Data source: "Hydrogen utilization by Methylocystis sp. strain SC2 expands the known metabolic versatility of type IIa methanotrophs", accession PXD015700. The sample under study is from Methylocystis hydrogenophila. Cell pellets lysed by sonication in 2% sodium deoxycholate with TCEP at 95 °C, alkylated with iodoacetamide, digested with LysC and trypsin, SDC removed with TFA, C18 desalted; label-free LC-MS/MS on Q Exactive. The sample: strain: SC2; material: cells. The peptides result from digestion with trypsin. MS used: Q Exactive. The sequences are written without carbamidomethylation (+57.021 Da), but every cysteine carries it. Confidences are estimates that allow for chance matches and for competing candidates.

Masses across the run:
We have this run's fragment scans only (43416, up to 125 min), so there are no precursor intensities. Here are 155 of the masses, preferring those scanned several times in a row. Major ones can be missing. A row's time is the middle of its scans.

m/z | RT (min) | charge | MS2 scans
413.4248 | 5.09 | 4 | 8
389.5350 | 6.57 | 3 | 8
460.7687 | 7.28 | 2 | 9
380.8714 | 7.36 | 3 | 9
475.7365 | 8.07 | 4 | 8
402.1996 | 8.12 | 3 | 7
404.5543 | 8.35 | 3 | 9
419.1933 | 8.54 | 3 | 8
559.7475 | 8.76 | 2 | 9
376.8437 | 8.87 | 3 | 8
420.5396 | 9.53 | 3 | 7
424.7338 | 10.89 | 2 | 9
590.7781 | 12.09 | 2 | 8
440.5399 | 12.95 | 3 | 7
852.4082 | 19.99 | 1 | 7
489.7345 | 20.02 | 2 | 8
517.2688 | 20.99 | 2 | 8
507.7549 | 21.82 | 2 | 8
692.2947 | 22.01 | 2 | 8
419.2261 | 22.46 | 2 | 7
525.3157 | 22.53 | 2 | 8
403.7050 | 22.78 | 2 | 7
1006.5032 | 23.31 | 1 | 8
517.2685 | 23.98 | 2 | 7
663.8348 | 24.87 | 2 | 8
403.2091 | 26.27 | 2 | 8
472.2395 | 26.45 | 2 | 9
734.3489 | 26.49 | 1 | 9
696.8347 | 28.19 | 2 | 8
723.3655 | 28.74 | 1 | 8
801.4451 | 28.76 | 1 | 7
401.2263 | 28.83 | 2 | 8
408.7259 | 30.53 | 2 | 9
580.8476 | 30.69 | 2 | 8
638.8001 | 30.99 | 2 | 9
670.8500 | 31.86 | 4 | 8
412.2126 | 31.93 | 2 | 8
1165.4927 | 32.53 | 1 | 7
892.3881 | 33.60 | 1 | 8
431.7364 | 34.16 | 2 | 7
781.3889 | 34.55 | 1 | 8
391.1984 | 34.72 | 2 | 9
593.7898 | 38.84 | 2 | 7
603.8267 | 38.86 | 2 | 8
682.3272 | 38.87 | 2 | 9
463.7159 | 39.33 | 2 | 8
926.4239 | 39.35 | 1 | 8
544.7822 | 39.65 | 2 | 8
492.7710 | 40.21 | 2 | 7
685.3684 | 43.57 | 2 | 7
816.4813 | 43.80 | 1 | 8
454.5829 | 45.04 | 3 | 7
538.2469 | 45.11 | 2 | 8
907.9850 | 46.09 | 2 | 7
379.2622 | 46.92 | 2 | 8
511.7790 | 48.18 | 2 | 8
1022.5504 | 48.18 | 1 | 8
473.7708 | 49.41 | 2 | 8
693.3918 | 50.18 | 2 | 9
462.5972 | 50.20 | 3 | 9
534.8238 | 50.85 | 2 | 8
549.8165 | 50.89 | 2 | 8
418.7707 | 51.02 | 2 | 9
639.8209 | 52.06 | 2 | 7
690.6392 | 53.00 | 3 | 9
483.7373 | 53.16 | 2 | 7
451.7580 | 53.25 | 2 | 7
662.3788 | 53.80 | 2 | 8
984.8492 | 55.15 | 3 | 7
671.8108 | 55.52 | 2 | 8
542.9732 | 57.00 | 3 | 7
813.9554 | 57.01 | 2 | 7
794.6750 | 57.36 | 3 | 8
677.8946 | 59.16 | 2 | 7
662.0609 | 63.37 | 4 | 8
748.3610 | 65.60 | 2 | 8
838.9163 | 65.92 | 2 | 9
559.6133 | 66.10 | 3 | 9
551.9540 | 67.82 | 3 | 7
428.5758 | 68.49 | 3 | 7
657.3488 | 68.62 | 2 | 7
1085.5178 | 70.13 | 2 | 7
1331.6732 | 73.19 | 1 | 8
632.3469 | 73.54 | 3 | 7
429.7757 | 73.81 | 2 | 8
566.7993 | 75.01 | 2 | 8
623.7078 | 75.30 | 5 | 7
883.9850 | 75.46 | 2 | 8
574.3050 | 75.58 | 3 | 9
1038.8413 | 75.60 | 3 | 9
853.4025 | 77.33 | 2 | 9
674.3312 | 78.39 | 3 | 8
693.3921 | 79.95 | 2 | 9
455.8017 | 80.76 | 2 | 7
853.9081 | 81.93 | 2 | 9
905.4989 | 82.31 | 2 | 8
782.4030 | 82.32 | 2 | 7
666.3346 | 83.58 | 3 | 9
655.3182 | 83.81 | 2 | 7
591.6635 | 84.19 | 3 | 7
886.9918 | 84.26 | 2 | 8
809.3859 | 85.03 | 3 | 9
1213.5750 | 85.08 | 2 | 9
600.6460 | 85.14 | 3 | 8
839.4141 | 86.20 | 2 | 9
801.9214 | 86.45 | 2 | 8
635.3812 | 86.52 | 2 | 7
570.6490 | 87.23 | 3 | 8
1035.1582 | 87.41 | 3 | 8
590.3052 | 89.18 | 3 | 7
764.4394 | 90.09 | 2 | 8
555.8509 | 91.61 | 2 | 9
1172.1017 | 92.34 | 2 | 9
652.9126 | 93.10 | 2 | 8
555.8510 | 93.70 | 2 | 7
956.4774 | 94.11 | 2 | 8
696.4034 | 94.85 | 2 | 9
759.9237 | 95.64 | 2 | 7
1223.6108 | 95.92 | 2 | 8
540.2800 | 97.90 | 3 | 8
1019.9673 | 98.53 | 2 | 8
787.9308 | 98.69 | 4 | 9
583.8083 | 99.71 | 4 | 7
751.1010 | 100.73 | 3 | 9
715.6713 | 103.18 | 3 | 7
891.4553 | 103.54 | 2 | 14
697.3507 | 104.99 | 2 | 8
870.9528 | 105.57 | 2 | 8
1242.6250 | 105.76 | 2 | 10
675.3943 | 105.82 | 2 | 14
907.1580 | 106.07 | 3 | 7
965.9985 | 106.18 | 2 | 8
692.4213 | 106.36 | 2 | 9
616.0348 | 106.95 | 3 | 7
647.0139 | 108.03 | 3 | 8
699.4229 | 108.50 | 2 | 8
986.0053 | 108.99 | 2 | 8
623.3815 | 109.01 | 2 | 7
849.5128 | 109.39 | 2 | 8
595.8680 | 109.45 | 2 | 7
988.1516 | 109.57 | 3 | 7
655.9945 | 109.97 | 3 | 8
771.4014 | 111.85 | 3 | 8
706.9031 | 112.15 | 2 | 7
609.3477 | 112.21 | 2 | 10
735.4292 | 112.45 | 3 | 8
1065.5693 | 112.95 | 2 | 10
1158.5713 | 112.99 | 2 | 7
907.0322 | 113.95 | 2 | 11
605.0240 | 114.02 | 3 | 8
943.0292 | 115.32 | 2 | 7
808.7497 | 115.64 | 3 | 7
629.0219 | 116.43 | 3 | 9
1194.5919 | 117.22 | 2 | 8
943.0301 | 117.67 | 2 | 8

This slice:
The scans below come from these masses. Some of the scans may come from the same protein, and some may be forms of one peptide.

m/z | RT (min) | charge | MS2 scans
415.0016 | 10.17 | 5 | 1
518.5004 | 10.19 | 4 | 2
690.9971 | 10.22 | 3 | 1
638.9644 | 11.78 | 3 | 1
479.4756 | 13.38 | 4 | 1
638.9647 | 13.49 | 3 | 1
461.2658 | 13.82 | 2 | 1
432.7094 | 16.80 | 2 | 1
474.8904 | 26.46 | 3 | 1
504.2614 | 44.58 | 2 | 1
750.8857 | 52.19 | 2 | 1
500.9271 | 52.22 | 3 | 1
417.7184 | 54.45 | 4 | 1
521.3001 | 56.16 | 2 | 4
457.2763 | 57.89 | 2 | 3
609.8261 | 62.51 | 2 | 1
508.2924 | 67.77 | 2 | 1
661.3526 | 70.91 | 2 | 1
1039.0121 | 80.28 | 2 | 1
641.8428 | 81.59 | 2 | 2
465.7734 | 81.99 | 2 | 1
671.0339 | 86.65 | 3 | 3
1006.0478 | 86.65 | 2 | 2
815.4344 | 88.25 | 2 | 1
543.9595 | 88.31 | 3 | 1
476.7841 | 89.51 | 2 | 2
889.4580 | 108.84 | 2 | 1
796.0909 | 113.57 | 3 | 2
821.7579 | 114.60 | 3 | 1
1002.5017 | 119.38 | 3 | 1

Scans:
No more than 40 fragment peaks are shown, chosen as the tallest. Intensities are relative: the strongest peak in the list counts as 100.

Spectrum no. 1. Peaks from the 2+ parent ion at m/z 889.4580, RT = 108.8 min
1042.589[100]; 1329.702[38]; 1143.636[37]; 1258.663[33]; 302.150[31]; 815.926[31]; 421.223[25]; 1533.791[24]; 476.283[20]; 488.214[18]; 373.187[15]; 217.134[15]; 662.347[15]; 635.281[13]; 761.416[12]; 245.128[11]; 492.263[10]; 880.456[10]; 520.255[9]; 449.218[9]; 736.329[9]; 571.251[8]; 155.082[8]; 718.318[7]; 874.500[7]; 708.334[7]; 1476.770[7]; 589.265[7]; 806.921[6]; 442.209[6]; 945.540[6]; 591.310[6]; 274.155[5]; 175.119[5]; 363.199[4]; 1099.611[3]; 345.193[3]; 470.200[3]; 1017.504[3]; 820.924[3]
Fragment assignments: y1 +R 175.12 | y3 +TS 363.20 | y4 +L 476.28 | y5 +D 591.31 | y6 +A 662.35 | y7 +V 761.42 | y8 +L 874.50 | y9 +A 945.54 | y10 +P 1042.59 | y11 +T 1143.64 | y12 +D 1258.66 | y13 +A 1329.70 | y14 +F 1476.77 | y15 +G 1533.79 | y16 2+ +P 815.93 | b2 +FP 245.13 | b3 +G 302.15 | b4 +F 449.22 | b5 +A 520.26 | b6 +D 635.28 | b7 +T 736.33 | b10 +PAL 1017.50 | y16-H2O 2+ 806.92 | b7-H2O 718.32 | a2 217.13 | a3 274.16 | a4 421.22 | a5 492.26 | a7 708.33 | precursor-H2O 2+ 880.46 | PG internal 155.08 | PGFA internal 373.19 | PGFAD internal 488.21 | PGFADT internal 589.27
Call: FPGFADTPALVADLTSR (confidence 99%)
Source protein: Chitooligosaccharide deacetylase (F7D13_06580, A0ABX6EGB6, Methylocystis rosea)

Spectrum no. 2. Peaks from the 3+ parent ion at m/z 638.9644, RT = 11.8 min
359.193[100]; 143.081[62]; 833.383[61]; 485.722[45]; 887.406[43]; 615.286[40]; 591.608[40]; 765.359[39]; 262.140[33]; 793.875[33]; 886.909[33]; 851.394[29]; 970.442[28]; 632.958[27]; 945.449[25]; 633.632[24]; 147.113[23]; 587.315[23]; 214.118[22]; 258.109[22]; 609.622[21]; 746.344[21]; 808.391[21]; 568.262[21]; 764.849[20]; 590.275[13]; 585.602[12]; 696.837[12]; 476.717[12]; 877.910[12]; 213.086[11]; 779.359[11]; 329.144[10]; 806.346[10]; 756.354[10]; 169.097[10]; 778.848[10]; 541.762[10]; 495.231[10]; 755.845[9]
Fragment assignments: y1 +K 147.11 | y2 +D 262.14 | y3 +P 359.19 | y6 +YSH 746.34 | y7 +S 833.38 | y8 +H 970.44 | y8 2+ 485.72 | y12 2+ 696.84 | y13 2+ +H 765.36 | y14 2+ +G 793.88 | y15 2+ +D 851.39 | y16 2+ +A 886.91 | y16 3+ 591.61 | y17 3+ +A 615.29 | b2 +AA 143.08 | b3 +A 214.12 | b4 +D 329.14 | b9 808.39 | b10 +H 945.45 | b11 2+ +H 541.76 | b15 2+ 778.85 | y8-H2O 2+ 476.72 | y13-H2O 2+ 756.35 | y16-H2O 2+ 877.91 | precursor-H2O 3+ 632.96 | PD internal 213.09 | AAD internal 258.11 | y16 2+ 13C 887.41
Call: AAADGHTIAHHSYSHPDK (confidence 99%)
Source protein: Chitooligosaccharide deacetylase (F7D13_06580, A0ABX6EGB6, Methylocystis rosea)

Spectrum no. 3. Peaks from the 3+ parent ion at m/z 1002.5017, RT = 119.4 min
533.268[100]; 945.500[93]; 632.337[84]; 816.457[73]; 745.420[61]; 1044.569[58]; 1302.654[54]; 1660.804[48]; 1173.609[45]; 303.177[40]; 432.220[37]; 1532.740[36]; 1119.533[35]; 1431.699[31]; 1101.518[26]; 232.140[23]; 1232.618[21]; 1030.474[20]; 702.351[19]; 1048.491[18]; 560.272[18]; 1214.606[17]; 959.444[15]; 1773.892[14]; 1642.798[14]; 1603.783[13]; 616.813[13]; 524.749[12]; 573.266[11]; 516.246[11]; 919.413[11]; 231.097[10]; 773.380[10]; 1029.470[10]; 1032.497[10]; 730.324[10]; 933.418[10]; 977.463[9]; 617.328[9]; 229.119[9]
Fragment assignments: y2 +GR 232.14 | y3 +A 303.18 | y4 +E 432.22 | y5 +T 533.27 | y6 +V 632.34 | y7 +L 745.42 | y8 +A 816.46 | y9 +E 945.50 | y10 +V 1044.57 | y11 +E 1173.61 | y12 +E 1302.65 | y13 +E 1431.70 | y14 +T 1532.74 | y15 +A 1603.78 | y16 +G 1660.80 | y17 +L 1773.89 | b10 977.46 | b11 +A 1048.49 | b12 +A 1119.53 | b13 +I 1232.62 | y16-H2O 1642.80 | b5-H2O 516.25 | b7-H2O 702.35 | b8-H2O 773.38 | b10-H2O 959.44 | b12-H2O 1101.52 | b13-H2O 1214.61 | VE internal 229.12 | TE internal 231.10
Call: TVEGFSVADAAAILGATEEEVEALVTEAGR (confidence 99%)
Source protein: Response regulator (F7D13_08380, A0ABX6EKU5, Methylocystis rosea)

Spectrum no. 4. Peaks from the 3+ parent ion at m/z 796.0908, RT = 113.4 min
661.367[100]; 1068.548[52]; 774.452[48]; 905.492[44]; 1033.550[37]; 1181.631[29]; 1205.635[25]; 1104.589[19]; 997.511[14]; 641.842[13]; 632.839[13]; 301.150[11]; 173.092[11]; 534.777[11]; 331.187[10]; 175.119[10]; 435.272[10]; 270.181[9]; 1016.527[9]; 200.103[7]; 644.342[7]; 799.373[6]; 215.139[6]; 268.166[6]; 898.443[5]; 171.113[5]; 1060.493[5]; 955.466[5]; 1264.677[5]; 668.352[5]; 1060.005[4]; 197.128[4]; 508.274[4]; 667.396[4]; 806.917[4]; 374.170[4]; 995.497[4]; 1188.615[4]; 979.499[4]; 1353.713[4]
Fragment assignments: no ion series assigned
Call: no peptide assigned

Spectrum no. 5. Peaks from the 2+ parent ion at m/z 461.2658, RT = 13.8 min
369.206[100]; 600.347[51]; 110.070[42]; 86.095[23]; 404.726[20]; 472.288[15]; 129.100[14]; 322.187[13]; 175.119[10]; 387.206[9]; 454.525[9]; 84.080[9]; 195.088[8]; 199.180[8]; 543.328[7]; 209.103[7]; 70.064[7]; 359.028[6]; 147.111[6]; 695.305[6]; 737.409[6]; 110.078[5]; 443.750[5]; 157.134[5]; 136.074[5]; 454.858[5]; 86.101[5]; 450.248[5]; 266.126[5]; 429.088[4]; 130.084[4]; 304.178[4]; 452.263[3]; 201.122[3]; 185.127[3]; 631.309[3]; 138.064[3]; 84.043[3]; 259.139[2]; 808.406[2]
Fragment assignments: y1 +R 175.12 | y4 +PVT 472.29 | y5 +A 543.33 | y6 +G 600.35 | y7 +H 737.41 | y7 2+ 369.21 | y8 2+ +A 404.73 | b2 +LA 185.13 | b3 +H 322.19 | b5 +GA 450.25 | y2-NH3 259.14 | b3-H2O 304.18 | a2 157.13 | precursor-H2O 2+ 452.26 | HG internal 195.09 | VT internal 201.12 | AH internal 209.10 | AHG internal 266.13 | immonium P 70.06 | immonium L/I 86.10 | immonium H 110.07
Call: LAHGAPVTR (confidence 99%)
Source protein: a variant or close relative of CHAD domain-containing protein (F7D13_10525, A0ABX6EI28, Methylocystis rosea)

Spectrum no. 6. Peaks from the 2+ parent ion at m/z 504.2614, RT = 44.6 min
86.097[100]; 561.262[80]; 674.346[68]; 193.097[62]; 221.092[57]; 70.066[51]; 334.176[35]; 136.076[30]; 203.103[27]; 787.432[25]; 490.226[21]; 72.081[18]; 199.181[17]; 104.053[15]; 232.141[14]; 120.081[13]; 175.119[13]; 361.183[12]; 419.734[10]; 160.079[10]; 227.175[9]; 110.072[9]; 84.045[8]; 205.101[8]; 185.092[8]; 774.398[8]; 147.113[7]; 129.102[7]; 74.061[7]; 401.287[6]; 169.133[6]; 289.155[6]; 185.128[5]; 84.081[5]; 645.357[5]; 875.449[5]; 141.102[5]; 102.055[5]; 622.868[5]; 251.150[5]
Fragment assignments: y1 +R 175.12 | y2 +G 232.14 | y3 +E 361.18 | y4 +Q(+0.98) 490.23 | y5 +A 561.26 | y6 +L 674.35 | y7 +L 787.43 | b2 +GY 221.09 | b3 +L 334.18 | a2 193.10 | LA internal 185.13 | LL-CO internal 199.18 | LL internal 227.18 | immonium E-H2O 84.05 | immonium L/I 86.10 | immonium E 102.06 | immonium Y 136.08
Call: GYLLAQ(+0.98)EGR (confidence 99%)
Source protein: CHAD domain-containing protein (F7D13_10525, A0ABX6EI28, Methylocystis rosea)

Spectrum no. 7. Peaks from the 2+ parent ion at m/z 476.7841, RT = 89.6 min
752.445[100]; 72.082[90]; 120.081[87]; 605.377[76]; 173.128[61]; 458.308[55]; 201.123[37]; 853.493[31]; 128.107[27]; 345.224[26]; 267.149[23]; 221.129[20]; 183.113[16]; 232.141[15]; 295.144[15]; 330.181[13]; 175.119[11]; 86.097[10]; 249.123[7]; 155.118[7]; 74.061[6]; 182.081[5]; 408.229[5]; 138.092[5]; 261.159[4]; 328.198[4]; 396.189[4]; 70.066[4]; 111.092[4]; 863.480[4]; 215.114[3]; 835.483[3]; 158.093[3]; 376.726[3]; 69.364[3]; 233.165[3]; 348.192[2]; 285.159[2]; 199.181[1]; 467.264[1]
Fragment assignments: y1 +R 175.12 | y2 +G 232.14 | y3 +I 345.22 | y4 +L 458.31 | y5 +F 605.38 | y6 +F 752.45 | y6 2+ 376.73 | y7 +T 853.49 | b2 +VT 201.12 | b3 +F 348.19 | y1-NH3 158.09 | y2-NH3 215.11 | y3-NH3 328.20 | y7-H2O 835.48 | b2-H2O 183.11 | b3-H2O 330.18 | a2 173.13 | TF-CO internal 221.13 | FL-CO internal 233.17 | TF internal 249.12 | FL internal 261.16 | FF-CO internal 267.15 | FF internal 295.14 | TFF internal 396.19 | FFL internal 408.23 | immonium V 72.08 | immonium T 74.06 | immonium L/I 86.10 | immonium F 120.08
Call: VTFFLIGR (confidence 99%)
Source protein: Chitooligosaccharide deacetylase (F7D13_06580, A0ABX6EGB6, Methylocystis rosea)

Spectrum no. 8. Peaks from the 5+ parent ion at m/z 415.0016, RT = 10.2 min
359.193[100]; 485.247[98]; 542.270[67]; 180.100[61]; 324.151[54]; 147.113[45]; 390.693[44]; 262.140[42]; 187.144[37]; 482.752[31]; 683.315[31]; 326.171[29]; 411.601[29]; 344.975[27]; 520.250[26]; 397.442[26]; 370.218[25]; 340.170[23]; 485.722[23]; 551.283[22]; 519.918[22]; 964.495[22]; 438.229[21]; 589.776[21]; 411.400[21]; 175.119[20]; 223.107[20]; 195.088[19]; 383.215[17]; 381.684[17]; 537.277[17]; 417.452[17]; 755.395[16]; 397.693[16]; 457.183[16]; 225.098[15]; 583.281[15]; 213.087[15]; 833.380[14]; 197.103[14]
Against scan 2, the neutral mass is about 156.10 Da heavier. The peaks in common include that scan's y1, y2, y3, y7 and y8 2+. Moved by the same mass: that scan's b3 to 370.22 (b4 here), b4 to 485.25 (b5 here), b9 to 964.50 (b10 here).
Fragment assignments: y1 +K 147.11 | y2 +D 262.14 | y3 +P 359.19 | y3 2+ 180.10 | y5 +SH 583.28 | y7 +SY 833.38 | y8 2+ +H 485.72 | y8 3+ 324.15 | y10 2+ +AH 589.78 | b4 370.22 | b5 +D 485.25 | b6 +G 542.27 | b7 2+ +H 340.17 | b8 2+ +T 390.69 | b10 +IA 964.50 | b10 2+ 482.75 | b11 2+ +H 551.28 | b8-H2O 2+ 381.68 | b9-H2O 2+ 438.23 | precursor-H2O 5+ 411.40 | precursor-NH3 5+ 411.60 | GH internal 195.09 | HS-CO internal 197.10 | PD internal 213.09 | HS internal 225.10
Call: RAAADGHTIAHHSYSHPDK (confidence 99%)
Source protein: Chitooligosaccharide deacetylase (F7D13_06580, A0ABX6EGB6, Methylocystis rosea)

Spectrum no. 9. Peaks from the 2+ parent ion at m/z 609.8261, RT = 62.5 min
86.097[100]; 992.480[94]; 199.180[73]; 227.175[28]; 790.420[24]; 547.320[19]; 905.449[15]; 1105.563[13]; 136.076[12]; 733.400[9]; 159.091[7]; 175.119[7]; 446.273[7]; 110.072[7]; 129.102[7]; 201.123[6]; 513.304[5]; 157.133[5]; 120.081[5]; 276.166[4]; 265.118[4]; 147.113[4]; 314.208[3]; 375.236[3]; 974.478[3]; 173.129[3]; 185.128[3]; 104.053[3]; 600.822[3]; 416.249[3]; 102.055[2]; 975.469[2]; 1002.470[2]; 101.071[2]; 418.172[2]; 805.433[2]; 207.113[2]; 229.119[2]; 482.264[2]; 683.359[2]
Fragment assignments: y1 +R 175.12 | y2 +T 276.17 | y3 +V 375.24 | y4 +A 446.27 | y5 +T 547.32 | y6 +W 733.40 | y7 +G 790.42 | y8 +D 905.45 | y9 +S 992.48 | y10 +L 1105.56 | b2 +IL 227.18 | b3 +S 314.21 | y9-H2O 974.48 | a2 199.18 | precursor-H2O 2+ 600.82 | LS-CO internal 173.13 | LS internal 201.12 | immonium L/I 86.10 | immonium W 159.09
Call: ILSDGWTAVTR (confidence 99%)
Source protein: Methionine aminopeptidase (map, A0A3G8M0G9, Methylocystis rosea)

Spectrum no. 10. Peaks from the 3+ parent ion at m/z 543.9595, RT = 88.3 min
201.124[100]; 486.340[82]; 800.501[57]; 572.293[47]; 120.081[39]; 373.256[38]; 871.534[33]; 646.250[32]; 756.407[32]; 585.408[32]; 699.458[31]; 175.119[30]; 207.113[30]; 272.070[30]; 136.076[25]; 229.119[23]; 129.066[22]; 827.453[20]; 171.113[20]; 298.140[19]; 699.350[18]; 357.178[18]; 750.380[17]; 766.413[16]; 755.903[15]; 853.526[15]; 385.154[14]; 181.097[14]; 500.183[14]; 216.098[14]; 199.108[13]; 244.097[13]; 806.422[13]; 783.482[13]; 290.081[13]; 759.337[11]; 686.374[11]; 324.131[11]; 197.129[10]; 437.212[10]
Fragment assignments: y1 +R 175.12 | y3 +VV 373.26 | y4 +L 486.34 | y5 +V 585.41 | y6 +N 699.46 | y7 +T 800.50 | y8 +A 871.53 | b2 +EC 290.08 | b5 +LDQ 646.25 | b6 +I 759.34 | y8-H2O 853.53 | b2-H2O 272.07 | b3-H2O 385.15 | b4-H2O 500.18 | LD-CO internal 201.12 | TN internal 216.10 | LD internal 229.12 | LDQ internal 357.18
Call: ECLDQIATNVLVVR (confidence 99%)
Source protein: CHAD domain-containing protein (F7D13_10525, A0ABX6EI28, Methylocystis rosea)

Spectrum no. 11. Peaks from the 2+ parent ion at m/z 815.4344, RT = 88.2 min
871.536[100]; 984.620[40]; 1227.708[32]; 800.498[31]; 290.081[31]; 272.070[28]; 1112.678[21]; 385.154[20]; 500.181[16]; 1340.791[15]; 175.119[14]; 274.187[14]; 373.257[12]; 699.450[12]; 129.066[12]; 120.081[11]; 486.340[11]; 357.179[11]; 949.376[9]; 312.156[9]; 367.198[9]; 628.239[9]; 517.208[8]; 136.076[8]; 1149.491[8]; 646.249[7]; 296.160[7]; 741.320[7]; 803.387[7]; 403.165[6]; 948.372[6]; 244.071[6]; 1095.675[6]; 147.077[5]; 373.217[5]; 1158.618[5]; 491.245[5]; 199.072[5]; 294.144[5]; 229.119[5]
The same neutral mass as scan 10, at another charge and at about the same time. Shared peaks include that scan's b2, b5, y1, y3, y4, y6, y7 and y8.
Fragment assignments: y1 +R 175.12 | y2 +V 274.19 | y3 +V 373.26 | y4 +L 486.34 | y6 +NV 699.45 | y7 +T 800.50 | y8 +A 871.54 | y9 +I 984.62 | y10 +Q 1112.68 | y11 +D 1227.71 | y12 +L 1340.79 | b2 +EC 290.08 | b3 +L 403.17 | b5 +DQ 646.25 | b2-H2O 272.07 | b3-H2O 385.15 | b4-H2O 500.18 | b5-H2O 628.24 | b6-H2O 741.32 | LD internal 229.12 | LDQ internal 357.18 | CLDQ internal 517.21
Call: ECLDQIATNVLVVR (confidence 99%)
Source protein: CHAD domain-containing protein (F7D13_10525, A0ABX6EI28, Methylocystis rosea)

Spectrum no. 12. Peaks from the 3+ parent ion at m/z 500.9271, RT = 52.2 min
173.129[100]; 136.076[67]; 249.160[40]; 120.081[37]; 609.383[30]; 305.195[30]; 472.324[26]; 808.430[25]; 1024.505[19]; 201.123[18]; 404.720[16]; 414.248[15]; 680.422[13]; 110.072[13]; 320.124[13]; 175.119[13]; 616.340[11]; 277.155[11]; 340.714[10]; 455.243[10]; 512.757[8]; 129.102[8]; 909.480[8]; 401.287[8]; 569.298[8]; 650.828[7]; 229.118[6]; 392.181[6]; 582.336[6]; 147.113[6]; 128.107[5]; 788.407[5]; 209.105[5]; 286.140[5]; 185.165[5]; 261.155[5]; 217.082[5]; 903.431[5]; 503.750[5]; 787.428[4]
Fragment assignments: y1 +K 147.11 | y2 +N 261.16 | y5 +HAL 582.34 | y7 +PE 808.43 | y7 2+ 404.72 | y8 +T 909.48 | y8 2+ 455.24 | y9 +D 1024.51 | y9 2+ 512.76 | y10 2+ +L 569.30 | y11 2+ +Y 650.83 | b2 +SI 201.12 | y1-H2O 129.10 | y9-H2O 2+ 503.75 | a2 173.13 | HA internal 209.11 | DT internal 217.08 | LD internal 229.12 | IY-CO internal 249.16 | IY internal 277.16 | YLD internal 392.18 | immonium H 110.07 | immonium Y 136.08
Call: SIYLDTPEHALNK (confidence 99%)
Source protein: a variant or close relative of CHAD domain-containing protein (F7D13_10525, A0ABX6EI28, Methylocystis rosea)
Probably co-isolated: GDFAHALLR, charge 2, m/z 500.27; its peaks: y1 175.12 | b3 320.12 | y3 401.29 | y4 472.32 | y5 609.38 | y6 680.42

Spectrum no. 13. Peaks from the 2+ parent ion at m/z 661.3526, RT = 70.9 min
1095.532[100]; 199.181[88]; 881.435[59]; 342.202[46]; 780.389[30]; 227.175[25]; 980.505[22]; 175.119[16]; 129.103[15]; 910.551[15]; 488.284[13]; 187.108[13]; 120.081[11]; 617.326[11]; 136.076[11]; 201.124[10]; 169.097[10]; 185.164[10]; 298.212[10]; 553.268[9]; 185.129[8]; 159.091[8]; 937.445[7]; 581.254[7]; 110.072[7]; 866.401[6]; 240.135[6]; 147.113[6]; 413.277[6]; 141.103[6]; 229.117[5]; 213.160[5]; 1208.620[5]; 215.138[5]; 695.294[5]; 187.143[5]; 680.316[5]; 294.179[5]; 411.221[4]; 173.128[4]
Fragment assignments: y1 +R 175.12 | y4 +ALE 488.28 | y5 +E 617.33 | y6 +Y 780.39 | y7 +T 881.44 | y8 +V 980.51 | y9 +D 1095.53 | y10 +I 1208.62 | b2 +LI 227.18 | b3 +D 342.20 | a2 199.18 | VT-CO internal 173.13 | AL internal 185.13 | VT internal 201.12 | ID internal 229.12 | immonium Y 136.08
Call: LIDVTYEALER (confidence 99%)
Source protein: Methionine aminopeptidase (map, A0A3G8M0G9, Methylocystis rosea)

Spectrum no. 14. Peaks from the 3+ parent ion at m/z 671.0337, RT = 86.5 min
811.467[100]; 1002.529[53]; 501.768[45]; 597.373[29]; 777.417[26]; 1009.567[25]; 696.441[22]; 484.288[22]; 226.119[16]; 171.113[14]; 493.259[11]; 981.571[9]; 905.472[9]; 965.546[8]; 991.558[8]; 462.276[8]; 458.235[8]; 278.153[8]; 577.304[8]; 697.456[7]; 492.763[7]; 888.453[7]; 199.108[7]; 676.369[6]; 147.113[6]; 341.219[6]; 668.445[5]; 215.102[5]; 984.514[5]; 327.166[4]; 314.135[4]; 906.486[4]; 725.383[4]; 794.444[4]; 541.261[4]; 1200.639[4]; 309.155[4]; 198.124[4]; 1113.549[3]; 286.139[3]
Fragment assignments: y1 +K 147.11 | y2 +M 278.15 | y4 +AL 462.28 | y5 +D 577.30 | y6 +V 676.37 | y7 +T 777.42 | y8 +Q 905.47 | y9 +P 1002.53 | y9 2+ 501.77 | y11 +PT 1200.64 | b4 484.29 | b5 +I 597.37 | b6 +V 696.44 | b7 +D 811.47 | b9 +PT 1009.57 | y8-NH3 888.45 | y9-H2O 984.51 | y9-H2O 2+ 492.76 | y9-NH3 2+ 493.26 | b7-NH3 794.44 | b9-H2O 991.56 | a6 668.45 | a9 981.57 | PT-CO internal 171.11 | PQ-CO internal 198.12 | PT internal 199.11 | VD internal 215.10 | PQ internal 226.12 | VDA internal 286.14 | TPQ-H2O internal 309.16 | DPT internal 314.14 | TPQ internal 327.17 | PQTVD internal 541.26
Call: RVLDIVDPTPQTVDALMK (confidence 99%)
Source protein: Small ribosomal subunit protein uS10 (rpsJ, A0A3G8M8I7, Methylocystis rosea)

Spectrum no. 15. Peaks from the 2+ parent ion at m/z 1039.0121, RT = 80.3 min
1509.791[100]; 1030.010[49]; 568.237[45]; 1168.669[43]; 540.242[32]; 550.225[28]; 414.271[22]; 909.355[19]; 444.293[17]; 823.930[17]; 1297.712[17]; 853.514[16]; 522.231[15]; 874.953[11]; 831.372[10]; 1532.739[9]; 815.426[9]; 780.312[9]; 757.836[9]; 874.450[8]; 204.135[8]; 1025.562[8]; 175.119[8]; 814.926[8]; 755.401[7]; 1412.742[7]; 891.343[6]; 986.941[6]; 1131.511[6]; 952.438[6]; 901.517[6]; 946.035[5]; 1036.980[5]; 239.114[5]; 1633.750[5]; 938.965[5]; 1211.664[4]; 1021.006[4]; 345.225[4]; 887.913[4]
Fragment assignments: y1 +R 175.12 | y3 +VA 345.23 | y4 +V 444.29 | y9 901.52 | y12 +PGL 1168.67 | y13 +E 1297.71 | y14 +D 1412.74 | y15 +P 1509.79 | y15 2+ 755.40 | y16 2+ +H 823.93 | y17 2+ +T 874.45 | y18 2+ +E 938.97 | b5 568.24 | b7 +PD 780.31 | b8 +E 909.36 | b16 1633.75 | y16-H2O 2+ 814.93 | y16-NH3 2+ 815.43 | b5-H2O 550.23 | b8-H2O 891.34 | a5 540.24 | precursor-H2O 2+ 1030.01 | TH internal 239.11 | y17 2+ 13C 874.95
Call: EAETHPDEPGLSALADVVAR (confidence 99%)
Source protein: CHAD domain-containing protein (F7D13_10525, A0ABX6EI28, Methylocystis rosea)

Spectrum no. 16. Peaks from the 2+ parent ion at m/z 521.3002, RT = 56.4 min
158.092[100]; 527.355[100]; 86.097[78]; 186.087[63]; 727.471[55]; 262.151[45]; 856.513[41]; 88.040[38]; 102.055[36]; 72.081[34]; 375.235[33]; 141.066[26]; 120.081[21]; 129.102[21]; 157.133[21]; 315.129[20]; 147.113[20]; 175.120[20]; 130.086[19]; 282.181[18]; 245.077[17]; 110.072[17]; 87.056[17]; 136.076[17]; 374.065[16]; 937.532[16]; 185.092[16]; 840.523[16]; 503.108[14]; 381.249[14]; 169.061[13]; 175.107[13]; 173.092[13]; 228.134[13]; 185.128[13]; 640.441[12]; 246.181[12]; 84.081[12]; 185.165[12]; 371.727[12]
Fragment assignments: y1 +K 147.11 | y2 +V 246.18 | y5 +PAL 527.36 | y6 +L 640.44 | y7 +S 727.47 | y8 +E 856.51 | b2 +NA 186.09 | b3 +E 315.13 | y1-H2O 129.10 | y1-NH3 130.09 | b2-NH3 169.06 | a1 87.06 | a2 158.09 | AL-CO internal 157.13 | AL internal 185.13 | LPA internal 282.18 | PALV internal 381.25 | immonium V 72.08 | immonium K-NH3 84.08 | immonium L/I 86.10 | immonium E 102.06
Call: NAESLPALVK (confidence 99%)
Source protein: Chitooligosaccharide deacetylase (F7D13_06580, A0ABX6EGB6, Methylocystis rosea)

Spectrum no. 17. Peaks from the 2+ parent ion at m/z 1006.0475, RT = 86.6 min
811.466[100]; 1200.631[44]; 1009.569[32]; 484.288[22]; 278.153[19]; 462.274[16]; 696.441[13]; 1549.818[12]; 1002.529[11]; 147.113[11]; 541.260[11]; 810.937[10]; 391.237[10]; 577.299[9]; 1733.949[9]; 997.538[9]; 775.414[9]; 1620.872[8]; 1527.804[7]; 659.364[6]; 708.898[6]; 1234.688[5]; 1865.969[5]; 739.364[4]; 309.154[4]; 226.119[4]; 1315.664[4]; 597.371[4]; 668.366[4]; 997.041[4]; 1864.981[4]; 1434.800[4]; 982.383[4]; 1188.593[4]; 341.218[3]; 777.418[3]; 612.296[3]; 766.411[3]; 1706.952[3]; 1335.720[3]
Same neutral mass as scan 14, in a different charge state and at about the same time. Recurring here: that scan's b9, y1, y2, y4, y5, y7, y9 and y11.
Fragment assignments: y1 +K 147.11 | y2 +M 278.15 | y3 +L 391.24 | y4 +A 462.27 | y5 +D 577.30 | y7 +TV 777.42 | y9 +PQ 1002.53 | y11 +PT 1200.63 | y12 +D 1315.66 | y14 +IV 1527.80 | b4 484.29 | b5 +I 597.37 | b6 +V 696.44 | b7 +D 811.47 | b9 +PT 1009.57 | b11 +PQ 1234.69 | b12 +T 1335.72 | b12 2+ 668.37 | b13 +V 1434.80 | b14 +D 1549.82 | b14 2+ 775.41 | b15 +A 1620.87 | b15 2+ 810.94 | b16 +L 1733.95 | b17 +M 1864.98 | b12-H2O 2+ 659.36 | b13-H2O 2+ 708.90 | b14-H2O 2+ 766.41 | precursor-H2O 2+ 997.04 | precursor-NH3 2+ 997.54 | PQ internal 226.12 | PQTVD internal 541.26 | PQTVDA internal 612.30
Call: RVLDIVDPTPQTVDALMK (confidence 99%)
Source protein: Small ribosomal subunit protein uS10 (rpsJ, A0A3G8M8I7, Methylocystis rosea)

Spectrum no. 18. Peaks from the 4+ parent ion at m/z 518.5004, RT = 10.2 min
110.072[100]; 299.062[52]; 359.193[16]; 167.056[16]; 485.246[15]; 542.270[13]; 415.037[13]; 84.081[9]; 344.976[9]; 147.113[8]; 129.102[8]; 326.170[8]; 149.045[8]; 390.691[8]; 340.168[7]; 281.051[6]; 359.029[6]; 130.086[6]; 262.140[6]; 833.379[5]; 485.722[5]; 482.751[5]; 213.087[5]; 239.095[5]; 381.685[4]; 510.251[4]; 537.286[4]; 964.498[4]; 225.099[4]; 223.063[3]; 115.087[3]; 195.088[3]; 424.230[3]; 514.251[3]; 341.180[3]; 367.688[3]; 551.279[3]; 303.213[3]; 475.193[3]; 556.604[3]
Same neutral mass as scan 8, at another charge and at about the same time. Recurring here: scan 8's b10, b10 2+, b11 2+, y1, y2, y3, y7 and y8 2+.
Fragment assignments: y1 +K 147.11 | y2 +D 262.14 | y3 +P 359.19 | y7 833.38 | y8 2+ +H 485.72 | b5 485.25 | b6 +G 542.27 | b7 2+ +H 340.17 | b8 2+ +T 390.69 | b10 +IA 964.50 | b10 2+ 482.75 | b11 2+ +H 551.28 | y1-H2O 129.10 | y1-NH3 130.09 | y3-H2O 341.18 | b8-H2O 2+ 381.69 | GH internal 195.09 | PD internal 213.09 | HS internal 225.10 | HSYS internal 475.19 | immonium K-NH3 84.08 | immonium H 110.07
Call: RAAADGHTIAHHSYSHPDK (confidence 99%)
Source protein: Chitooligosaccharide deacetylase (F7D13_06580, A0ABX6EGB6, Methylocystis rosea)

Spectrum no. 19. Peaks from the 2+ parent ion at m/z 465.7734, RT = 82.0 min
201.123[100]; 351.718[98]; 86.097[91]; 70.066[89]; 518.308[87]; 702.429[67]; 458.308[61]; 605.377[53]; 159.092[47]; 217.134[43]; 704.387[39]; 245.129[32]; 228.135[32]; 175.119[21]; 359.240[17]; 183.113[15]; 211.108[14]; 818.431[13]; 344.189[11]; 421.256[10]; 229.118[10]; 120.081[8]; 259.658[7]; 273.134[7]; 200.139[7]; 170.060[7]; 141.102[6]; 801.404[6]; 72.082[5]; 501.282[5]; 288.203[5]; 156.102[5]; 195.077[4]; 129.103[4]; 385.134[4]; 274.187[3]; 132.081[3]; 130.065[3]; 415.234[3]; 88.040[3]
Fragment assignments: y1 +R 175.12 | y2 +L 288.20 | y3 +A 359.24 | y4 +V 458.31 | y5 +F 605.38 | y6 +P 702.43 | y6 2+ 351.72 | b2 +DI 229.12 | b2-H2O 211.11 | a1 88.04 | a2 201.12 | PF-CO internal 217.13 | PF internal 245.13 | PFVA internal 415.23 | immonium P 70.07 | immonium V 72.08 | immonium L/I 86.10 | immonium F 120.08
Call: DIPFVALR (confidence 99%)
Source protein: Phosphorylase (EHO51_00725, A0A3G8M0G1, Methylocystis rosea)
Probably co-isolated: LNWPFVR, charge 2, m/z 466.26; its peaks: b2 228.14 | y2 274.19 | y3 421.26 | y4 518.31 | y5 704.39 | y6 818.43

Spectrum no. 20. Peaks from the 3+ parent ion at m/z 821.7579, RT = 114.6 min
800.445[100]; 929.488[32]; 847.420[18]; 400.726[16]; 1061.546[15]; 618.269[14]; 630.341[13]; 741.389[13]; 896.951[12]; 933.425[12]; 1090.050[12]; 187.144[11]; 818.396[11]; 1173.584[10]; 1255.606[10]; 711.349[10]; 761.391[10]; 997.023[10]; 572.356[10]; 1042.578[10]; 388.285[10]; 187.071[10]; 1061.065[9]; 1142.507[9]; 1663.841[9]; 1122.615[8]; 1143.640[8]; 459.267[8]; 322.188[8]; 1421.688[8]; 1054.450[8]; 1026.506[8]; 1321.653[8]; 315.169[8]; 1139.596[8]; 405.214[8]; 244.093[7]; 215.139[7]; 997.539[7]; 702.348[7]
Fragment assignments: y4 459.27 | y5 +I 572.36 | y7 +PM 800.45 | y7 2+ 400.73 | y8 +E 929.49 | y9 +I 1042.58 | y18 2+ 1061.07 | b2 +GE 187.07 | b3 +G 244.09 | b7 741.39 | b10 +PGM 1026.51 | b11 +F 1173.58 | b13 +FT 1421.69 | b13 2+ 711.35 | b13-H2O 2+ 702.35 | TI-CO internal 187.14 | TI internal 215.14
Call: GEGVELRPGMFFTIEPMINLGR (confidence 99%)
Source protein: Methionine aminopeptidase (map, A0A3G8M0G9, Methylocystis rosea)

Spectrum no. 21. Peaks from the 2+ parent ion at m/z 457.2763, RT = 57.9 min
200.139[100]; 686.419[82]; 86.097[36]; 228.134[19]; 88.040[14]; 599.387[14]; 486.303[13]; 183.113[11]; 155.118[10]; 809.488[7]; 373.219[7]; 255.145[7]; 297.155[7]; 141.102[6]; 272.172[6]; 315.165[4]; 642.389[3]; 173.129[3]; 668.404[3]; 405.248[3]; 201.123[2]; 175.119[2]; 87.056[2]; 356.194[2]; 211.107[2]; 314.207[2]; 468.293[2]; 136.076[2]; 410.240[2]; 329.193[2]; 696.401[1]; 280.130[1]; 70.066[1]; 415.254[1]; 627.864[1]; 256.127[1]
Fragment assignments: y1 +R 175.12 | y2 +P 272.17 | y3 +T 373.22 | y4 +L 486.30 | y5 +L 599.39 | y6 +S 686.42 | b2 +NI 228.13 | b3 +S 315.17 | y2-NH3 255.15 | y3-NH3 356.19 | y4-H2O 468.29 | y6-H2O 668.40 | b2-NH3 211.11 | b3-H2O 297.16 | b4-H2O 410.24 | a1 87.06 | a2 200.14 | IS-CO internal 173.13 | IS-H2O internal 183.11 | IS internal 201.12 | ISL internal 314.21 | SLLT internal 415.25 | immonium P 70.07 | immonium L/I 86.10
Call: NISLLTPR (confidence 99%)
Source protein: Response regulator (F7D13_08380, A0ABX6EKU5, Methylocystis rosea)

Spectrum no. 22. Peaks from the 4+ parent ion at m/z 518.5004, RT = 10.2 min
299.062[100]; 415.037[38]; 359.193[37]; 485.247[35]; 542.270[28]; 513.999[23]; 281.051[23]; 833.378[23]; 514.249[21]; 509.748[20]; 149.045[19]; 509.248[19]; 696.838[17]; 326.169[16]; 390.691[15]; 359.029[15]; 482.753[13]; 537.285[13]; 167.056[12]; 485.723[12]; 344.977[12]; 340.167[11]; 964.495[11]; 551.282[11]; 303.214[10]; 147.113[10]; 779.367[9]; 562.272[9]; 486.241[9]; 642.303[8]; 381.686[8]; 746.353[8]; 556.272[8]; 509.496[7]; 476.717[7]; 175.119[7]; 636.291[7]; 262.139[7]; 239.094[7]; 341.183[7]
The same precursor as scan 18 and at about the same time. Recurring here: scan 18's b10, b10 2+, b11 2+, y1, y2, y3, y7 and y8 2+.
Fragment assignments: y1 +K 147.11 | y2 +D 262.14 | y3 +P 359.19 | y6 +YSH 746.35 | y7 +S 833.38 | y8 2+ +H 485.72 | y12 2+ 696.84 | b5 485.25 | b6 +G 542.27 | b7 2+ +H 340.17 | b8 2+ +T 390.69 | b10 +IA 964.50 | b10 2+ 482.75 | b11 2+ +H 551.28 | b18 3+ 642.30 | y3-H2O 341.18 | y8-H2O 2+ 476.72 | b8-H2O 2+ 381.69 | b15-H2O 2+ 779.37 | precursor-H2O 4+ 514.00 | precursor-NH3 4+ 514.25
Call: RAAADGHTIAHHSYSHPDK (confidence 99%)
Source protein: Chitooligosaccharide deacetylase (F7D13_06580, A0ABX6EGB6, Methylocystis rosea)

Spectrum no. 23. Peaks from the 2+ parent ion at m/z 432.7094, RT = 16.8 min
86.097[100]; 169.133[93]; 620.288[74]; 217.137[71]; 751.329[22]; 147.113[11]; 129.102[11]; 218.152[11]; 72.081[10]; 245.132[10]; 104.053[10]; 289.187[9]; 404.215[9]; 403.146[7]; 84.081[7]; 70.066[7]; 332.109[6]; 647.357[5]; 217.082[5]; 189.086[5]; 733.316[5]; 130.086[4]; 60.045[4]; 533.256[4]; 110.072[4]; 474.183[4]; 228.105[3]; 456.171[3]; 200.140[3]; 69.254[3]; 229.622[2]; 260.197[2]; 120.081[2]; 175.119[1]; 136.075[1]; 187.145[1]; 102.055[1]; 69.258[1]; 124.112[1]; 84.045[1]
Fragment assignments: y1 +K 147.11 | y2 +A 218.15 | y3 +A 289.19 | y4 +D 404.22 | y5 +E 533.26 | y6 +S 620.29 | y7 +M 751.33 | b2 +LM 245.13 | y1-H2O 129.10 | y1-NH3 130.09 | y2-H2O 200.14 | y7-H2O 733.32 | a2 217.14 | SE-CO internal 189.09 | SE internal 217.08 | SED internal 332.11 | SEDA internal 403.15 | immonium S 60.05 | immonium E-H2O 84.05 | immonium K-NH3 84.08 | immonium L/I 86.10 | immonium E 102.06 | immonium M 104.05
Call: LMSEDAAK (confidence 99%)
Source protein: Chitooligosaccharide deacetylase (F7D13_06580, A0ABX6EGB6, Methylocystis rosea)

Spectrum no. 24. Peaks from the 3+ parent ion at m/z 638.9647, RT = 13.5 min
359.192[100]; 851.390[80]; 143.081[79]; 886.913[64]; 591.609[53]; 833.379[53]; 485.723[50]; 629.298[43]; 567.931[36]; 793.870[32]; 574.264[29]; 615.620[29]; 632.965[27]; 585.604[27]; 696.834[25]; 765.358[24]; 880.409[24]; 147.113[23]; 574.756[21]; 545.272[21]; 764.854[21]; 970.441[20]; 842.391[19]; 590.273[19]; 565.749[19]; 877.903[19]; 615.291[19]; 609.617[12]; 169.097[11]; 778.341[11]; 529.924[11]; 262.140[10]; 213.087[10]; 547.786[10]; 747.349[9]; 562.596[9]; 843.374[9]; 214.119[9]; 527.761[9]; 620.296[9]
The same precursor as scan 2, but 2 min later. Shared peaks include that scan's y8, y8 2+, y12 2+, y14 2+, y15 2+, y16 2+, y16 3+ and y17 3+.
Fragment assignments: y1 +K 147.11 | y2 +D 262.14 | y3 +P 359.19 | y7 833.38 | y8 +H 970.44 | y8 2+ 485.72 | y12 2+ 696.83 | y14 2+ +GH 793.87 | y15 2+ +D 851.39 | y15 3+ 567.93 | y16 2+ +A 886.91 | y16 3+ 591.61 | y17 3+ +A 615.29 | b2 +AA 143.08 | b3 +A 214.12 | y15-H2O 2+ 842.39 | y16-H2O 2+ 877.90 | precursor-H2O 3+ 632.97 | PD internal 213.09 | y17 3+ 13C 615.62
Call: AAADGHTIAHHSYSHPDK (confidence 99%)
Source protein: Chitooligosaccharide deacetylase (F7D13_06580, A0ABX6EGB6, Methylocystis rosea)

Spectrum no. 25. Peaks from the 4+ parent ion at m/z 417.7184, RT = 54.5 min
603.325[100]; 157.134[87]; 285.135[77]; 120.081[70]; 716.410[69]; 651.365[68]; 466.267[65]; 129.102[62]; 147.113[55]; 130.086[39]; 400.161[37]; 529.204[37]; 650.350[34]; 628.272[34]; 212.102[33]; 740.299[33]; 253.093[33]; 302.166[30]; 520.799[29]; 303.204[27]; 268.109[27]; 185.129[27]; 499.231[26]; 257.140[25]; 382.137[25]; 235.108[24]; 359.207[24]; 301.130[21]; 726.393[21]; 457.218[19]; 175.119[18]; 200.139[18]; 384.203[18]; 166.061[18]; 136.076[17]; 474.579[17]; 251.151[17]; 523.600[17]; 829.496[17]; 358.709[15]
Fragment assignments: y1 +K 147.11 | y3 +GV 303.20 | y4 +Y 466.27 | y5 +H 603.33 | y5 2+ 302.17 | y6 +L 716.41 | y6 2+ 358.71 | y7 +I 829.50 | y9 2+ +PN 520.80 | y12 3+ +HDE 474.58 | y13 3+ +F 523.60 | b3 +VFH 384.20 | b4 +D 499.23 | b5 +E 628.27 | y1-H2O 129.10 | y1-NH3 130.09 | PN internal 212.10 | LH internal 251.15 | HD internal 253.09 | FH-CO internal 257.14 | FH internal 285.14 | HY internal 301.13 | HDE internal 382.14 | FHD internal 400.16 | HYGV internal 457.22 | FHDE internal 529.20 | immonium F 120.08 | immonium Y 136.08
Call: VFHDEPNILHYGVK (confidence 99%)
Source protein: Methionine aminopeptidase (map, A0A3G8M0G9, Methylocystis rosea)

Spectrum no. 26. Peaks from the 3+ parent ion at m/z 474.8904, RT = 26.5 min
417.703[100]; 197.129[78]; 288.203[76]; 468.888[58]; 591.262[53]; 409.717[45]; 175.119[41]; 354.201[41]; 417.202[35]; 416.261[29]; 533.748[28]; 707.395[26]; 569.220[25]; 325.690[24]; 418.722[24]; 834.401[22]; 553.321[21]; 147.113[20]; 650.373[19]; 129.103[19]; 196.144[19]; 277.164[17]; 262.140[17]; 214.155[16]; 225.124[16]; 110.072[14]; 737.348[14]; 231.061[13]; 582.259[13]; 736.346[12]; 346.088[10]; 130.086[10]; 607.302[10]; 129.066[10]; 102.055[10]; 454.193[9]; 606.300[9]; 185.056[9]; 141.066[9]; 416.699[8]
Fragment assignments: y1 +R 175.12 | y2 +L 288.20 | y3 +Q 416.26 | y4 +H 553.32 | y4 2+ 277.16 | y5 +P 650.37 | y5 2+ 325.69 | y6 +G 707.40 | y6 2+ 354.20 | y7 2+ +E 418.72 | y9 2+ +DD 533.75 | y10 2+ +D 591.26 | y7-H2O 2+ 409.72 | y10-H2O 2+ 582.26 | b2-NH3 225.12 | b4-H2O 454.19 | b5-H2O 569.22 | a2 214.16 | precursor-H2O 3+ 468.89 | DD internal 231.06 | DDD internal 346.09 | immonium E 102.06 | immonium H 110.07
Call: QLDDDEGPHQLR (confidence 99%)
Source protein: CHAD domain-containing protein (F7D13_10525, A0ABX6EI28, Methylocystis rosea)

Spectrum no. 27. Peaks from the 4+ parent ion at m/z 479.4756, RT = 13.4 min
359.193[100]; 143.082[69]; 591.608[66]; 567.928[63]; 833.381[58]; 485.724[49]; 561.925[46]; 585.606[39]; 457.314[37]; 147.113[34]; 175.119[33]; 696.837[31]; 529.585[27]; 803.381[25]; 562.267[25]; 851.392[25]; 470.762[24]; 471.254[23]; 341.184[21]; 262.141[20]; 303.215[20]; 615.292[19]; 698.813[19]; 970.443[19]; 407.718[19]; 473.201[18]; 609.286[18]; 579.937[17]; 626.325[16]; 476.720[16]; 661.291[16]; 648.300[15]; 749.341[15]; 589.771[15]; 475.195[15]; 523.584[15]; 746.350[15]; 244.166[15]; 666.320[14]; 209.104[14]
Same neutral mass as scan 24, in a different charge state and at about the same time. The peaks in common include that scan's y7, y8, y8 2+, y12 2+, y15 2+, y15 3+, y16 3+ and y17 3+.
Fragment assignments: y1 +K 147.11 | y2 +D 262.14 | y3 +P 359.19 | y6 +YSH 746.35 | y7 +S 833.38 | y8 +H 970.44 | y8 2+ 485.72 | y10 2+ +AH 589.77 | y12 2+ +TI 696.84 | y14 3+ +GH 529.59 | y15 2+ +D 851.39 | y15 3+ 567.93 | y16 3+ +A 591.61 | y17 3+ +A 615.29 | b2 +AA 143.08 | y3-H2O 341.18 | y8-H2O 2+ 476.72 | AH internal 209.10 | HSYS internal 475.20
Call: AAADGHTIAHHSYSHPDK (confidence 99%)
Source protein: Chitooligosaccharide deacetylase (F7D13_06580, A0ABX6EGB6, Methylocystis rosea)

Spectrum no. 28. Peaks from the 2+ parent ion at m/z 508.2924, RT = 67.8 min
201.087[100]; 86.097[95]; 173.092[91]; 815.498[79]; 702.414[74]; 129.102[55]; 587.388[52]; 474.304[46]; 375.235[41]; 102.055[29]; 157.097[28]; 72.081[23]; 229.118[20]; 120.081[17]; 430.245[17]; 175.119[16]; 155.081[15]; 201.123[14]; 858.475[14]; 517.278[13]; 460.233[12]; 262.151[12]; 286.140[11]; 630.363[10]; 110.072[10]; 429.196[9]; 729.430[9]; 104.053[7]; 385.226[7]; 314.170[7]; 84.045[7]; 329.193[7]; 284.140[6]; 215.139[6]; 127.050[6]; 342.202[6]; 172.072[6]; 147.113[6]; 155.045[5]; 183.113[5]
Fragment assignments: y1 +R 175.12 | y2 +S 262.15 | y3 +L 375.24 | y4 +V 474.30 | y5 +L 587.39 | y6 +D 702.41 | y7 +L 815.50 | b2 +AE 201.09 | b3 +L 314.17 | b4 +D 429.20 | a2 173.09 | LS-H2O internal 183.11 | LS internal 201.12 | LD internal 229.12 | LDL internal 342.20 | immonium V 72.08 | immonium E-H2O 84.05 | immonium L/I 86.10 | immonium E 102.06
Call: AELDLVLSR (confidence 99%)
Source protein: Chitooligosaccharide deacetylase (F7D13_06580, A0ABX6EGB6, Methylocystis rosea)

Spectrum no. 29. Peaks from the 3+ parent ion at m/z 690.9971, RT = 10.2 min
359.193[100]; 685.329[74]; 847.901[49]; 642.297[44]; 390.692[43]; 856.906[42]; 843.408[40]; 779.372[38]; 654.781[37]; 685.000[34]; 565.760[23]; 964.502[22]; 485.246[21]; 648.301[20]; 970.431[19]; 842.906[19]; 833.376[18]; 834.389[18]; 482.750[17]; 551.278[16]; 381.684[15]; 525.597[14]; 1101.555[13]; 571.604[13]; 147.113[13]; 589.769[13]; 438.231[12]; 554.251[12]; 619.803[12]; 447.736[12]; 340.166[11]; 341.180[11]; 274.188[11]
The same neutral mass as scan 8, at another charge and at about the same time. Recurring here: that scan's b8 2+, b10, b10 2+, b11 2+, y1, y3, y7 and y10 2+.
Fragment assignments: y1 +K 147.11 | y3 +PD 359.19 | y7 833.38 | y8 +H 970.43 | y9 2+ +H 554.25 | y10 2+ +A 589.77 | b5 485.25 | b7 2+ +GH 340.17 | b8 2+ +T 390.69 | b10 +IA 964.50 | b10 2+ 482.75 | b11 +H 1101.56 | b11 2+ 551.28 | b12 2+ +H 619.80 | b16 2+ 856.91 | y3-H2O 341.18 | b8-H2O 2+ 381.68 | b9-H2O 2+ 438.23 | b15-H2O 2+ 779.37 | b16-H2O 2+ 847.90 | precursor-H2O 3+ 685.00 | precursor-NH3 3+ 685.33
Call: RAAADGHTIAHHSYSHPDK (confidence 99%)
Source protein: Chitooligosaccharide deacetylase (F7D13_06580, A0ABX6EGB6, Methylocystis rosea)

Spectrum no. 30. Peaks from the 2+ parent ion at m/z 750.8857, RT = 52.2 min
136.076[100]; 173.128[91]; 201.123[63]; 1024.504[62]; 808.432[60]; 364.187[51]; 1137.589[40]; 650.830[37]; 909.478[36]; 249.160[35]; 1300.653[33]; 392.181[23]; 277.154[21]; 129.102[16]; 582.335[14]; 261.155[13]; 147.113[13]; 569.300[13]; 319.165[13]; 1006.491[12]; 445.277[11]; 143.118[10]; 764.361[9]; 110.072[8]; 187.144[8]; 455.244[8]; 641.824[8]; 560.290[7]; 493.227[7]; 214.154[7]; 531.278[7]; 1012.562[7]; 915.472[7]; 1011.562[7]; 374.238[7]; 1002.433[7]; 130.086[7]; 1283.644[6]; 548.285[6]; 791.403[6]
Same neutral mass as scan 12, at another charge and at about the same time. Recurring here: that scan's y2, y5, y7, y8, y8 2+, y9, y10 2+ and y11 2+.
Fragment assignments: y1 +K 147.11 | y2 +N 261.16 | y3 +L 374.24 | y4 +A 445.28 | y5 +H 582.34 | y7 +PE 808.43 | y8 +T 909.48 | y8 2+ 455.24 | y9 +D 1024.50 | y10 +L 1137.59 | y10 2+ 569.30 | y11 +Y 1300.65 | y11 2+ 650.83 | b2 +SI 201.12 | b3 +Y 364.19 | y1-H2O 129.10 | y1-NH3 130.09 | y7-NH3 791.40 | y9-H2O 1006.49 | y10-H2O 2+ 560.29 | y11-H2O 2+ 641.82 | a2 173.13 | IY-CO internal 249.16 | IY internal 277.15 | YLD internal 392.18 | YLDT internal 493.23 | PEHAL internal 548.29 | immonium H 110.07 | immonium Y 136.08
Call: SIYLDTPEHALNK (confidence 99%)
Source protein: a variant or close relative of CHAD domain-containing protein (F7D13_10525, A0ABX6EI28, Methylocystis rosea)

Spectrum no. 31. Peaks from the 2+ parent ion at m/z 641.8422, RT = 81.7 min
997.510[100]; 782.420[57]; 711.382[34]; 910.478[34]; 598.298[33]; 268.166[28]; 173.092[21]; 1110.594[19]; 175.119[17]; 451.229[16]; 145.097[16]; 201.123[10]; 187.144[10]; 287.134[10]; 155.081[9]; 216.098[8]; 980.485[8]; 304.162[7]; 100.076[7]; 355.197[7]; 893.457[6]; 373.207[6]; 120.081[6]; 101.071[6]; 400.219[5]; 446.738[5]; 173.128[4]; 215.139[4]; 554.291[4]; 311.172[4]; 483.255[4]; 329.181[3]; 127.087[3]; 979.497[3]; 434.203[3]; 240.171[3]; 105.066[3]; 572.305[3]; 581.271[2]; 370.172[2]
Fragment assignments: y1 +R 175.12 | y2 +E 304.16 | y3 +F 451.23 | y4 +F 598.30 | y5 +L 711.38 | y6 +A 782.42 | y7 +Q 910.48 | y8 +S 997.51 | y9 +I 1110.59 | b2 +AT 173.09 | b4 +IS 373.21 | b6 +QA 572.31 | y2-NH3 287.13 | y3-NH3 434.20 | y4-NH3 581.27 | y7-NH3 893.46 | y7-H2O 2+ 446.74 | y8-H2O 979.50 | y8-NH3 980.49 | b2-H2O 155.08 | b3-H2O 268.17 | b4-H2O 355.20 | b5-H2O 483.26 | b6-H2O 554.29 | a2 145.10 | IS-CO internal 173.13 | TI-CO internal 187.14 | IS internal 201.12 | TI internal 215.14 | SQ internal 216.10 | ISQ-H2O internal 311.17 | ISQ internal 329.18 | ISQA internal 400.22 | immonium Q 101.07 | immonium F 120.08
Call: ATISQALFFER (confidence 99%)
Source protein: Response regulator (F7D13_08380, A0ABX6EKU5, Methylocystis rosea)

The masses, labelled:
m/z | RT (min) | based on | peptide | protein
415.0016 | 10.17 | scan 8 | RAAADGHTIAHHSYSHPDK | Chitooligosaccharide deacetylase (A0ABX6EGB6)
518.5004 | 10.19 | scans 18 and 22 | RAAADGHTIAHHSYSHPDK | Chitooligosaccharide deacetylase (A0ABX6EGB6)
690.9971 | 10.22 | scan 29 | RAAADGHTIAHHSYSHPDK | Chitooligosaccharide deacetylase (A0ABX6EGB6)
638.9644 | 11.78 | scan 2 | AAADGHTIAHHSYSHPDK | Chitooligosaccharide deacetylase (A0ABX6EGB6)
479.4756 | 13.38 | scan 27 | AAADGHTIAHHSYSHPDK | Chitooligosaccharide deacetylase (A0ABX6EGB6)
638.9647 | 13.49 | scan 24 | AAADGHTIAHHSYSHPDK | Chitooligosaccharide deacetylase (A0ABX6EGB6)
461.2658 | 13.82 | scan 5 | LAHGAPVTR | a variant or close relative of CHAD domain-containing protein (A0ABX6EI28)
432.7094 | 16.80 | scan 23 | LMSEDAAK | Chitooligosaccharide deacetylase (A0ABX6EGB6)
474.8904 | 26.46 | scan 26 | QLDDDEGPHQLR | CHAD domain-containing protein (A0ABX6EI28)
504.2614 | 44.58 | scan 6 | GYLLAQ(+0.98)EGR | CHAD domain-containing protein (A0ABX6EI28)
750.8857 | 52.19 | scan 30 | SIYLDTPEHALNK | a variant or close relative of CHAD domain-containing protein (A0ABX6EI28)
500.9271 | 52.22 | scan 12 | SIYLDTPEHALNK | a variant or close relative of CHAD domain-containing protein (A0ABX6EI28)
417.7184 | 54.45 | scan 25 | VFHDEPNILHYGVK | map
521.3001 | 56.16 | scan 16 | NAESLPALVK | Chitooligosaccharide deacetylase (A0ABX6EGB6)
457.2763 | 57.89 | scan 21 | NISLLTPR | Response regulator (A0ABX6EKU5)
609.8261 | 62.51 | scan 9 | ILSDGWTAVTR | map
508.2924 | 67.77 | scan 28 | AELDLVLSR | Chitooligosaccharide deacetylase (A0ABX6EGB6)
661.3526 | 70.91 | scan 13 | LIDVTYEALER | map
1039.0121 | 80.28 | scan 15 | EAETHPDEPGLSALADVVAR | CHAD domain-containing protein (A0ABX6EI28)
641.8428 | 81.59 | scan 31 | ATISQALFFER | Response regulator (A0ABX6EKU5)
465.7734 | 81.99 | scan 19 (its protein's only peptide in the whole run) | DIPFVALR | Phosphorylase (A0A3G8M0G1) (rests on one peptide)
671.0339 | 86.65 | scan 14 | RVLDIVDPTPQTVDALMK | rpsJ
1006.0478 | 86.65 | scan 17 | RVLDIVDPTPQTVDALMK | rpsJ
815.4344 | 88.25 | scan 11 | ECLDQIATNVLVVR | CHAD domain-containing protein (A0ABX6EI28)
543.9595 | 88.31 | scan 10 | ECLDQIATNVLVVR | CHAD domain-containing protein (A0ABX6EI28)
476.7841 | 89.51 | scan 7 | VTFFLIGR | Chitooligosaccharide deacetylase (A0ABX6EGB6)
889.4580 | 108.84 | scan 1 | FPGFADTPALVADLTSR | Chitooligosaccharide deacetylase (A0ABX6EGB6)
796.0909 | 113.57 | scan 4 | unknown | -
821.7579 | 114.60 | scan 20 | GEGVELRPGMFFTIEPMINLGR | map
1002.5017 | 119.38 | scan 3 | TVEGFSVADAAAILGATEEEVEALVTEAGR | Response regulator (A0ABX6EKU5)

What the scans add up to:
- Scans 1, 2, 7, 8, 16, 18, 22, 23, 24, 27, 28 and 29: 7 peptides of Chitooligosaccharide deacetylase (F7D13_06580, A0ABX6EGB6, Methylocystis rosea). These scans cover residues 129-165, 169-176, 200-216 and 237-245 of its 340 residues.
- Scans 3, 21 and 31: 3 peptides of Response regulator (F7D13_08380, A0ABX6EKU5, Methylocystis rosea). These scans cover residues 85-92, 101-130 and 246-256 of its 262 residues.
- Scans 5, 6, 10, 11, 12, 15, 26 and 30: 6 peptides of CHAD domain-containing protein (F7D13_10525, A0ABX6EI28, Methylocystis rosea) or of its close relatives.
- Scans 9, 13, 20 and 25: 4 peptides of Methionine aminopeptidase (map, A0A3G8M0G9, Methylocystis rosea). These scans cover residues 138-148, 189-224 and 229-239 of its 278 residues.